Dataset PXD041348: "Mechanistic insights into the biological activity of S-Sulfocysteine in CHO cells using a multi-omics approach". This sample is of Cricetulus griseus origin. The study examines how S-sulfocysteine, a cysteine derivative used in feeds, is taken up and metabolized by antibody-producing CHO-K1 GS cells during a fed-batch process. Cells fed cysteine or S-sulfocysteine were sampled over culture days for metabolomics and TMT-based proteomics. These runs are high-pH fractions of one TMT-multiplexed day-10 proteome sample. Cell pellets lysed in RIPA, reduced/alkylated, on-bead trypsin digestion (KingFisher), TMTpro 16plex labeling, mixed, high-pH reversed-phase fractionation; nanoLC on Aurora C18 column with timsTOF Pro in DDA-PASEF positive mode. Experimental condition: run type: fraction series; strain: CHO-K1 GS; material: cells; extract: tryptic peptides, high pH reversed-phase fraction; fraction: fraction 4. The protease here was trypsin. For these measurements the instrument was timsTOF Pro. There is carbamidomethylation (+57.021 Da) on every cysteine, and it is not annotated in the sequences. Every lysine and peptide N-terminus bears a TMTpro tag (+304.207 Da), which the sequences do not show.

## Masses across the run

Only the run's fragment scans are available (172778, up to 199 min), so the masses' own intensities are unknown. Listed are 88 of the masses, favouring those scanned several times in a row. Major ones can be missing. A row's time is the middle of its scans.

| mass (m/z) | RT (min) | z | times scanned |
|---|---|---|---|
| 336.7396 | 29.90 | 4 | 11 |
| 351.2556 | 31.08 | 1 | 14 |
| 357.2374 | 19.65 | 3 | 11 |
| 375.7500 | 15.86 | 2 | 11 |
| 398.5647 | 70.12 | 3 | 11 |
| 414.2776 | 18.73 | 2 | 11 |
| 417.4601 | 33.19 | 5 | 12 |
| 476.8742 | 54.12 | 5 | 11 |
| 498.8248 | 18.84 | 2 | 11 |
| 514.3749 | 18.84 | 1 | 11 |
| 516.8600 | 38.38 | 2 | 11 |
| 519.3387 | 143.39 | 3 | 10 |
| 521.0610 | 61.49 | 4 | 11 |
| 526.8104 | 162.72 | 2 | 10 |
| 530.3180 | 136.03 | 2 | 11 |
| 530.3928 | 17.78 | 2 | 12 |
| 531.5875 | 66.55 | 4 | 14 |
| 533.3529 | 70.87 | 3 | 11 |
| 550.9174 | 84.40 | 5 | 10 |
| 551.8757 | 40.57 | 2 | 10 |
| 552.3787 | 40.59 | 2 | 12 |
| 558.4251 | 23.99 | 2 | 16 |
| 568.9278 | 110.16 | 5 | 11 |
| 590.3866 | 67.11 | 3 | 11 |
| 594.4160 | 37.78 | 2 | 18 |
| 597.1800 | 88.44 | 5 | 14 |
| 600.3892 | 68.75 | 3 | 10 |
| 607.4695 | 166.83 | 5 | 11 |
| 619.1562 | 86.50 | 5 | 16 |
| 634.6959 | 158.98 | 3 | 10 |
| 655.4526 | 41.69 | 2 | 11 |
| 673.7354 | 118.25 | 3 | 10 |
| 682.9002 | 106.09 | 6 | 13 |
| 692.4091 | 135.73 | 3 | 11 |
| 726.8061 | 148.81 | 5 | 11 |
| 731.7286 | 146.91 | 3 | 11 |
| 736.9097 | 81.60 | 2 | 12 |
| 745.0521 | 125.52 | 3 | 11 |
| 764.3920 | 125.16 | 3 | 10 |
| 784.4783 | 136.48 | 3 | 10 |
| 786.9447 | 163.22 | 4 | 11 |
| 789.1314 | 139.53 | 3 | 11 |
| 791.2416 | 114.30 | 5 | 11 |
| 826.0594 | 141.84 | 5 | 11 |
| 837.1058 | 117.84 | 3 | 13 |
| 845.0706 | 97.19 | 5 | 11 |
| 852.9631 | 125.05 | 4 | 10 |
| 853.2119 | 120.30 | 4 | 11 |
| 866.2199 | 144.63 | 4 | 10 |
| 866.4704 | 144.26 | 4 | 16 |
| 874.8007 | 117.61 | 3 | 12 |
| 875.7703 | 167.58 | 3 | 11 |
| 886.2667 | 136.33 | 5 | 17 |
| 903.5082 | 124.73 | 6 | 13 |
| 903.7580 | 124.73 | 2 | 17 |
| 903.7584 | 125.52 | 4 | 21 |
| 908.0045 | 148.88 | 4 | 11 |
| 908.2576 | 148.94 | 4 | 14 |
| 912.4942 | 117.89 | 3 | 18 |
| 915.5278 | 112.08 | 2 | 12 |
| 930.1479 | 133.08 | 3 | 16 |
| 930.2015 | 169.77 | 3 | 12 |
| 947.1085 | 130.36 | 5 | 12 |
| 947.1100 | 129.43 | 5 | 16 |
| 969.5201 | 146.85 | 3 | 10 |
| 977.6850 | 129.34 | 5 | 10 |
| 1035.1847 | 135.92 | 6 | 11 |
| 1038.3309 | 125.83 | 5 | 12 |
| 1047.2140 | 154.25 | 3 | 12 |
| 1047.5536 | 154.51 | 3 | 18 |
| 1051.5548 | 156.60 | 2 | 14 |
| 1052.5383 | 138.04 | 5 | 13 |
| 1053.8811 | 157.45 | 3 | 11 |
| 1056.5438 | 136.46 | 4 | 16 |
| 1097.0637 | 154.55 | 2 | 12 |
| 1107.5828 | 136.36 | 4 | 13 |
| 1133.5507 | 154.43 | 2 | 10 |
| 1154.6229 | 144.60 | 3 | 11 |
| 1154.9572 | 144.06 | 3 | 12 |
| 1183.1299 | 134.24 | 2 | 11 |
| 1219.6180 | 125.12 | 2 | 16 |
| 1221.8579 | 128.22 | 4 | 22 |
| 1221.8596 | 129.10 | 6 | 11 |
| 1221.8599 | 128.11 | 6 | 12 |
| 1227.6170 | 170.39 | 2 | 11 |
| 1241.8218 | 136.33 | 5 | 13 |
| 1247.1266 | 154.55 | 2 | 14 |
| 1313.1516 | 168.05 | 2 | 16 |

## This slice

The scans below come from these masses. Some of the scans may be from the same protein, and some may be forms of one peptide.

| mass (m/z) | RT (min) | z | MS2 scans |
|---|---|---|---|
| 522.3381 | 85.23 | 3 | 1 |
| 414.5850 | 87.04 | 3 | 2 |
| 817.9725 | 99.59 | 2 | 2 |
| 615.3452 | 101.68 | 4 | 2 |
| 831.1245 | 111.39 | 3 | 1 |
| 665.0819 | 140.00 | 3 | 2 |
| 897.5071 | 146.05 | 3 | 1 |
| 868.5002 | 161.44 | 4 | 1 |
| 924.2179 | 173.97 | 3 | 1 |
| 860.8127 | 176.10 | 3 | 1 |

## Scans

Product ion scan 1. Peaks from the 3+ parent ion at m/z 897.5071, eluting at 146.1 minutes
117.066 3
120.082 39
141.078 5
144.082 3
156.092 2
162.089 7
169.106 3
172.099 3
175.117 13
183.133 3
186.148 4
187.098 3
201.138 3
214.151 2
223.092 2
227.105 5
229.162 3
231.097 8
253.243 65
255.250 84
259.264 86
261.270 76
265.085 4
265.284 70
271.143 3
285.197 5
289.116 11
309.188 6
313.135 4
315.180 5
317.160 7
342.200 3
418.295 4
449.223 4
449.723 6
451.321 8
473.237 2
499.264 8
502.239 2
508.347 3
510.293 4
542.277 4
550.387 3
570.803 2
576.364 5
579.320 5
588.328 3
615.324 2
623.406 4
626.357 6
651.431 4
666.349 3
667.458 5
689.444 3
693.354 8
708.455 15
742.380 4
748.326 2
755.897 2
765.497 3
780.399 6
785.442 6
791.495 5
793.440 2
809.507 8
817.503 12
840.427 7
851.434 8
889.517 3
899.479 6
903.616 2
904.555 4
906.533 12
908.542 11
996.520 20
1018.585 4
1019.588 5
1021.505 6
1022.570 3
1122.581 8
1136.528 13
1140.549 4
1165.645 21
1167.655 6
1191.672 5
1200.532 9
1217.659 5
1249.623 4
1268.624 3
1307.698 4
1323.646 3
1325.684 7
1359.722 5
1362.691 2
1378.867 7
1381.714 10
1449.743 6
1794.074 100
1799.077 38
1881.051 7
Annotated peaks: [(120.082, "Imm-F"), (418.295, "b1"), (451.321, "y1"), (550.387, "y2"), (576.364, "b3"), (651.431, "y3"), (689.444, "b4"), (708.455, "y4"), (791.495, "y5-H2O"), (809.507, "y5"), (817.503, "b5"), (904.555, "b6"), (1018.585, "b7"), (1019.588, "b7 isotope"), (1165.645, "b8"), (1307.698, "b9-H2O"), (1325.684, "b9")]
Hits:
  LGTLQSNFCASSLVVTGTVK (fairly high)

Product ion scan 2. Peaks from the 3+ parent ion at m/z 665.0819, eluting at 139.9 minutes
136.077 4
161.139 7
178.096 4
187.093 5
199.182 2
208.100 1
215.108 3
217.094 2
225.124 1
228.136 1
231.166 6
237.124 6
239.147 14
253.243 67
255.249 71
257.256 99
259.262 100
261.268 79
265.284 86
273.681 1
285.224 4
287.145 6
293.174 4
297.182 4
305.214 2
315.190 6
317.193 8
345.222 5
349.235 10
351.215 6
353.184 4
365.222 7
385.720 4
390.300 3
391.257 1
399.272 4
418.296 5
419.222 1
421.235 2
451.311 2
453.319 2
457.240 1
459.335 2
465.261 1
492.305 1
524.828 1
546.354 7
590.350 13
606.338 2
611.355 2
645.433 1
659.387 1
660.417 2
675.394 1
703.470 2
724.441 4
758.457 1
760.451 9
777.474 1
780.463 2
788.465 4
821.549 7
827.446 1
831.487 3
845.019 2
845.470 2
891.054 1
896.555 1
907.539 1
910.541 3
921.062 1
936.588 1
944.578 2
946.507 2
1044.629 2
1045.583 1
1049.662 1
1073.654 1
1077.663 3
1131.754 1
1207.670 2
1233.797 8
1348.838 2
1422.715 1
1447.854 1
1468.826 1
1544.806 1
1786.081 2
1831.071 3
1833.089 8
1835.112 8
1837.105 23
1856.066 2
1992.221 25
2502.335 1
Annotated peaks: [(305.214, "intact tag"), (390.300, "a1"), (418.296, "b1"), (546.354, "b2"), (645.433, "b3"), (703.470, "y3-NH3"), (724.441, "y10^2+"), (760.451, "b4"), (788.465, "y11^2+"), (821.549, "y4"), (831.487, "b5"), (936.588, "y5"), (944.578, "b6"), (1049.662, "y6"), (1233.797, "y8"), (1348.838, "y9"), (1447.854, "y10")]
Hits:
  LQVDALIDTIKR (fairly high)

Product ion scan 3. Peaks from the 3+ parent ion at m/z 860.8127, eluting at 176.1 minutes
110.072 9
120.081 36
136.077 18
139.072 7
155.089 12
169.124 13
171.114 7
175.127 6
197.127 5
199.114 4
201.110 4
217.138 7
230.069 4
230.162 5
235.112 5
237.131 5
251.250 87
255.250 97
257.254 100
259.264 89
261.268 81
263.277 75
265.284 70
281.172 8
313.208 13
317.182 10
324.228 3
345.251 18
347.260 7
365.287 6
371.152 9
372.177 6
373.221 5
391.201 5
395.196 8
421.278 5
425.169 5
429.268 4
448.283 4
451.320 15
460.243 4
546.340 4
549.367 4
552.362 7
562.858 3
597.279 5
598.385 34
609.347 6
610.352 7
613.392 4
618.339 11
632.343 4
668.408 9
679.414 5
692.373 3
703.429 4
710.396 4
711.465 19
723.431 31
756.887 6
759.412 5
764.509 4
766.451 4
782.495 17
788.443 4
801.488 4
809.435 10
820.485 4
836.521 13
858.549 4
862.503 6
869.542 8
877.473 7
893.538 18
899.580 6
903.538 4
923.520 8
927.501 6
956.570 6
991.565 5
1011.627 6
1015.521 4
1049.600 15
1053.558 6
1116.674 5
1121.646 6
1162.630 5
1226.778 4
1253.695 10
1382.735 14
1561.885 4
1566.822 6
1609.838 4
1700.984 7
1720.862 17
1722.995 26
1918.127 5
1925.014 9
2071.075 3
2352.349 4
Annotated peaks: [(120.081, "Imm-F"), (136.077, "Imm-Y"), (451.320, "y1"), (598.385, "y2"), (610.352, "b3"), (711.465, "y3"), (723.431, "b4"), (782.495, "y4"), (836.521, "b5"), (869.542, "y5"), (893.538, "b6"), (956.570, "y6"), (1053.558, "b7"), (1253.695, "b9"), (1382.735, "b10")]
Hits:
  AAYLLGCSLEELSSAIFK (high)

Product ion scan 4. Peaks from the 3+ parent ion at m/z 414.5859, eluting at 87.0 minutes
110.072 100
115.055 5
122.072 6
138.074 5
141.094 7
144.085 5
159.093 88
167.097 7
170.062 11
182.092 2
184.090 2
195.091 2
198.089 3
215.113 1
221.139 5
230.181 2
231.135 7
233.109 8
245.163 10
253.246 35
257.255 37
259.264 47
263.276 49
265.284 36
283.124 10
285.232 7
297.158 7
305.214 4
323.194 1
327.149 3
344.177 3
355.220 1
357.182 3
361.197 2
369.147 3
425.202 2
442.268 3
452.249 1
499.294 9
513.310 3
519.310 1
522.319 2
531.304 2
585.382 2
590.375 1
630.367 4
Annotated peaks: [(110.072, "Imm-H"), (159.093, "Imm-W"), (305.214, "intact tag"), (344.177, "y2-NH3"), (361.197, "y2"), (442.268, "b1"), (499.294, "b2"), (531.304, "y4"), (630.367, "y5")]
Hits:
  HGLVGLWR (fairly high)

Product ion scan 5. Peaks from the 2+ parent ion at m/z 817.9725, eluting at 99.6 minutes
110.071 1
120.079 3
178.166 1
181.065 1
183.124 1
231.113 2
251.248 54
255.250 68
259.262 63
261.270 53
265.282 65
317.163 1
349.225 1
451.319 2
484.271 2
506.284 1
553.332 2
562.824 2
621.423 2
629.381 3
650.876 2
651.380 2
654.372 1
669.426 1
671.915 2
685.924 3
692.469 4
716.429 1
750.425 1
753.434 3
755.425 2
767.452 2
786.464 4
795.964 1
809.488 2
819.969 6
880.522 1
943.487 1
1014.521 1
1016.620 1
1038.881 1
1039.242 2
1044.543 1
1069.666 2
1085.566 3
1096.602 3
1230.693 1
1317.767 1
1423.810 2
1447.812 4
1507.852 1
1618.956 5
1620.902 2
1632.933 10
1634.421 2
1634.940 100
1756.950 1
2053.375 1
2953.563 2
Annotated peaks: [(120.079, "Imm-F"), (451.319, "y1"), (553.332, "b2"), (621.423, "y3"), (654.372, "b3"), (692.469, "y4"), (755.425, "b4"), (880.522, "y6"), (943.487, "b6"), (1014.521, "b7"), (1085.566, "b8"), (1634.940, "parent")]
Hits:
  TFTTGMAAVK (fairly high)

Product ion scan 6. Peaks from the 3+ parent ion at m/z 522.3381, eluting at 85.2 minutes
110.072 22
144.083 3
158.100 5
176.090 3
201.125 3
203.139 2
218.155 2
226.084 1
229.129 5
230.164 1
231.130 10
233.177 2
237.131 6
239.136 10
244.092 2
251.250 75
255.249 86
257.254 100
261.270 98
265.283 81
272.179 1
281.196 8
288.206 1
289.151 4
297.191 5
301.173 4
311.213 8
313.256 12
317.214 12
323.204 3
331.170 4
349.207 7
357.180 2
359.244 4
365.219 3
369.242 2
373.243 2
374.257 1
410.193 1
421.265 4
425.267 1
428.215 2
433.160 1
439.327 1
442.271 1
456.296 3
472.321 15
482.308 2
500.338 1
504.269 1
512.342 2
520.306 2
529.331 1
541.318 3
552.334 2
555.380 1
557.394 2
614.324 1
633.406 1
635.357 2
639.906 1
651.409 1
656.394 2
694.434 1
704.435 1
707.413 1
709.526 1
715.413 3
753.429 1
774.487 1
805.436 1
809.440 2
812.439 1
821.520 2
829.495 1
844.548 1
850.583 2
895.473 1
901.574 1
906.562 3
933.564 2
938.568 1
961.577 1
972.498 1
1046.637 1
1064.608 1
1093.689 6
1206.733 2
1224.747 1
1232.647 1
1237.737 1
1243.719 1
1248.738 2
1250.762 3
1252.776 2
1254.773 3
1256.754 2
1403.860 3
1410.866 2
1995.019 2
Annotated peaks: [(288.206, "y2"), (349.207, "y6-H2O^2+"), (359.244, "y3"), (472.321, "y4"), (709.526, "a1"), (715.413, "y6"), (1093.689, "b4")]
Hits:
  KIQDLAIR (fairly high)

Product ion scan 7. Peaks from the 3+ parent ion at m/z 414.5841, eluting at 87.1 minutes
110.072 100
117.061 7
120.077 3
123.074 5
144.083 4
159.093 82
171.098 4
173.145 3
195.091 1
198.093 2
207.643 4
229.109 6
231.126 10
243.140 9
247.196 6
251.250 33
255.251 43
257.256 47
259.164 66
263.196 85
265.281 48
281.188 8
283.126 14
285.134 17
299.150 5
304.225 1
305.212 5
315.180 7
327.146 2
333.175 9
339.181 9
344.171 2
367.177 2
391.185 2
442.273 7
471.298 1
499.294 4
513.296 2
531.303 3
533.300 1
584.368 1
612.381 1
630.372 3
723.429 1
The same precursor as scan 4 and at about the same time. The peaks in common include that scan's b1, b2, y4 and y5.
Annotated peaks: [(110.072, "Imm-H"), (159.093, "Imm-W"), (305.212, "intact tag"), (344.171, "y2-NH3"), (442.273, "b1"), (471.298, "a2"), (499.294, "b2"), (513.296, "y4-H2O"), (531.303, "y4"), (612.381, "b3"), (630.372, "y5")]
Hits:
  HGLVGLWR (high)

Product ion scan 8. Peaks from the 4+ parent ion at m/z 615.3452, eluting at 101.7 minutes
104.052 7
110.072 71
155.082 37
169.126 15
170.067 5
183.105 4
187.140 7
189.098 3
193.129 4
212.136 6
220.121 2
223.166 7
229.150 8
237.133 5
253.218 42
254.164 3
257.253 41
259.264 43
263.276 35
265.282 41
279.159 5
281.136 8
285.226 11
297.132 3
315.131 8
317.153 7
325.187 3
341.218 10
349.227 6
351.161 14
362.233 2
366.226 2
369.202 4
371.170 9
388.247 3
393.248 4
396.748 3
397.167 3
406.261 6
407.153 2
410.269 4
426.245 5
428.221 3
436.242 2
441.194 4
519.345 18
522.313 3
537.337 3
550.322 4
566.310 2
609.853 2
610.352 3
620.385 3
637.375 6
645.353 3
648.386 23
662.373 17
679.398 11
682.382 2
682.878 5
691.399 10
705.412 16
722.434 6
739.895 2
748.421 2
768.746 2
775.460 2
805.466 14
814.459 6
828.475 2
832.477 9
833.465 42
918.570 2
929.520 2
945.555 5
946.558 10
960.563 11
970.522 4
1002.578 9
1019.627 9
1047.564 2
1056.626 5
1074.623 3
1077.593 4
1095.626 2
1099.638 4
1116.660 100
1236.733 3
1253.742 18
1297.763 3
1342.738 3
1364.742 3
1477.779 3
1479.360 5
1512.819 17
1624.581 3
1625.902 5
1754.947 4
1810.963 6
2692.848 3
Annotated peaks: [(104.052, "Imm-M"), (110.072, "Imm-H"), (155.082, "int(PG)"), (315.131, "int(EGQ)"), (325.187, "int(PGLG)"), (341.218, "int(GLGI)"), (396.748, "y7^2+"), (397.167, "int(MQH)"), (406.261, "b1"), (426.245, "y4"), (519.345, "b2"), (550.322, "y11-NH3^2+"), (620.385, "a3"), (648.386, "b3"), (662.373, "y6-NH3"), (679.398, "y6"), (682.878, "y13-NH3^2+"), (691.399, "y13^2+"), (705.412, "b4"), (739.895, "b11-H2O^2+"), (775.460, "y7-NH3"), (832.477, "y8-NH3"), (833.465, "b5"), (929.520, "b6-NH3"), (945.555, "y9-NH3"), (946.558, "b6"), (970.522, "y18^2+"), (1002.578, "y10-NH3"), (1077.593, "b7"), (1099.638, "y11-NH3"), (1116.660, "y11"), (1364.742, "y13-NH3"), (1512.819, "y14"), (1625.902, "y15"), (1810.963, "y17")]
Hits:
  TLEGQLMQHPGLGIPRPGPR (high)

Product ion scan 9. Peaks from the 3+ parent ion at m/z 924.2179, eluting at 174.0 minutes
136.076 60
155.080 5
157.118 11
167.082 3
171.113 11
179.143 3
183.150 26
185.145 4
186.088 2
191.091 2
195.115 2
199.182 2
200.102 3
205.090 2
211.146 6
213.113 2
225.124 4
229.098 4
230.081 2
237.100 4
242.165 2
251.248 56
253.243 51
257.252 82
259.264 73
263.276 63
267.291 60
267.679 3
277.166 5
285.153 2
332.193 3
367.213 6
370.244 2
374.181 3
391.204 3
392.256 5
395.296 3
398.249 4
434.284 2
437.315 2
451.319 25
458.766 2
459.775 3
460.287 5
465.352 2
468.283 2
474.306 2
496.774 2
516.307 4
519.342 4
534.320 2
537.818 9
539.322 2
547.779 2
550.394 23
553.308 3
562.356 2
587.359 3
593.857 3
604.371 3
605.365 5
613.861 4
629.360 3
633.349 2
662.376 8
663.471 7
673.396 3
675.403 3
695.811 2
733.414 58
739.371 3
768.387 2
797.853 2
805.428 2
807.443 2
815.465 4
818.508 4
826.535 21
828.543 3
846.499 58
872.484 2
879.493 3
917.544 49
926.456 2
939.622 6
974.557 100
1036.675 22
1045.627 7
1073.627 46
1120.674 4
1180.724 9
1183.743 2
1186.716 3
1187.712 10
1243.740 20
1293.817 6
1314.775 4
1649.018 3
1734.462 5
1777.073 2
Annotated peaks: [(136.076, "Imm-Y"), (171.113, "int(IG)"), (183.150, "int(PI-CO)"), (200.102, "int(AAG)"), (211.146, "int(PI)"), (451.319, "y1"), (516.307, "b3-H2O"), (534.320, "b3"), (550.394, "y2"), (562.356, "y7^2+"), (605.365, "b4"), (662.376, "b5"), (663.471, "y3"), (733.414, "b6"), (818.508, "a7"), (826.535, "y4"), (846.499, "b7"), (917.544, "b8"), (939.622, "y5"), (974.557, "b9"), (1036.675, "y6"), (1045.627, "a10"), (1073.627, "b10"), (1180.724, "y8"), (1186.716, "b11"), (1243.740, "b12"), (1293.817, "y9"), (1314.775, "b13")]
Hits:
  SAAAGALAGVIGAYLGSPIYLVK (high)

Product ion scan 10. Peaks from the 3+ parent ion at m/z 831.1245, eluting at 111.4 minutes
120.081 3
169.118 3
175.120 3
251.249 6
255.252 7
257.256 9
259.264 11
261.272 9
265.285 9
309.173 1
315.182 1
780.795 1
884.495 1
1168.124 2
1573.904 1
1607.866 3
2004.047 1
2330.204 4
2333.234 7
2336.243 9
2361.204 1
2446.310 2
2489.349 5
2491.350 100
Annotated peaks: [(120.081, "Imm-F"), (175.120, "y1"), (884.495, "y8"), (1607.866, "b12"), (2004.047, "b16"), (2491.350, "parent")]
Hits:
  FCGTFRPAPVVAPGNQVTLR (low)

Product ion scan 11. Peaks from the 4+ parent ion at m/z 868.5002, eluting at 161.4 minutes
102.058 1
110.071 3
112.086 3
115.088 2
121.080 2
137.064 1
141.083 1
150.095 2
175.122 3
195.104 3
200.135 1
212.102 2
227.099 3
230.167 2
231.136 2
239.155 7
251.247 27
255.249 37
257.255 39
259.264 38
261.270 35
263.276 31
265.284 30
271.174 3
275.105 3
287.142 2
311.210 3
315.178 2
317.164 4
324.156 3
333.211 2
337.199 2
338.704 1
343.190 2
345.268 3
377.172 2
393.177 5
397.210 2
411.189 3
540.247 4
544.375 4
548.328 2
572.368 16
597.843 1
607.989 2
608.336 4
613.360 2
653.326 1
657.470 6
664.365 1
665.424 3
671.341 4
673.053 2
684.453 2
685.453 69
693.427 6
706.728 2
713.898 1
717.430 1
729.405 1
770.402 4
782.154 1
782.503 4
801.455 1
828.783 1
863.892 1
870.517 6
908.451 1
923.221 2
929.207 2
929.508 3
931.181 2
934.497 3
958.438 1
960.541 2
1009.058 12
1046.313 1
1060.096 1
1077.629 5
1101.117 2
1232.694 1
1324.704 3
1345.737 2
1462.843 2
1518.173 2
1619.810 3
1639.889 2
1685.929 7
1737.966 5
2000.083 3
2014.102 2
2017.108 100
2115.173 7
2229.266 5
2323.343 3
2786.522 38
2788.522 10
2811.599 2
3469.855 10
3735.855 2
Annotated peaks: [(112.086, "Imm-R-NH3"), (175.122, "y1"), (271.174, "y2-NH3"), (324.156, "int(PPE)"), (411.189, "int(PPES)"), (544.375, "a3"), (572.368, "b3"), (671.341, "int(PPESFL)"), (673.053, "y14^3+"), (685.453, "b4"), (693.427, "int(PYK)"), (782.503, "b5"), (870.517, "y7"), (929.508, "y21^3+"), (960.541, "y13^2+"), (1009.058, "y14^2+"), (1077.629, "b8-H2O"), (1324.704, "y11"), (2000.083, "y14-NH3"), (2017.108, "y14"), (2229.266, "y16"), (2786.522, "y21")]
Hits:
  GPILPPESFLVPYKPNQDQILNNLR (fairly high)

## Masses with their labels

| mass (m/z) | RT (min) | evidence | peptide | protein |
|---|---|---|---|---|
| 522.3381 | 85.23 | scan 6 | KIQDLAIR | Myo18a |
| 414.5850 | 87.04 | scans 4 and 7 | HGLVGLWR | Slc25a35 |
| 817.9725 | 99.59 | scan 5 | TFTTGMAAVK | Myo18a |
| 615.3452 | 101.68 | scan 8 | TLEGQLMQHPGLGIPRPGPR | Myo18a |
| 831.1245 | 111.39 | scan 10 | FCGTFRPAPVVAPGNQVTLR (uncertain) | Procollagen C-endopeptidase enhancer 1 (G3I664), if the peptide is right |
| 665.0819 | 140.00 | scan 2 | LQVDALIDTIKR | Myo18a |
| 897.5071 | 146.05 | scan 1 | LGTLQSNFCASSLVVTGTVK | Procollagen C-endopeptidase enhancer 1 (G3I664) |
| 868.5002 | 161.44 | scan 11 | GPILPPESFLVPYKPNQDQILNNLR | Procollagen C-endopeptidase enhancer 1 (G3I664) |
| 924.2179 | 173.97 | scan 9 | SAAAGALAGVIGAYLGSPIYLVK | Slc25a35 |
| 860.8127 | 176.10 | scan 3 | AAYLLGCSLEELSSAIFK | Myo18a |

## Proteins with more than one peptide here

- Scans 1 and 11: 2 peptides of Procollagen C-endopeptidase enhancer 1 (H671_4g12064, G3I664). These scans cover residues 389-408 and 473-497 of its 509 residues. Scan 10 may belong here too.
- Scans 2, 3, 5, 6 and 8: 5 peptides of Unconventional myosin-XVIIIa (Myo18a, A0A9J7H4R5). These scans cover residues 171-190, 746-763, 1056-1065, 1075-1086 and 1260-1267 of its 2488 residues.
- Scans 4, 7 and 9: 2 peptides of Solute carrier family 25 member 35 (Slc25a35, G3GY50). These scans cover residues 105-127 and 160-167 of its 300 residues.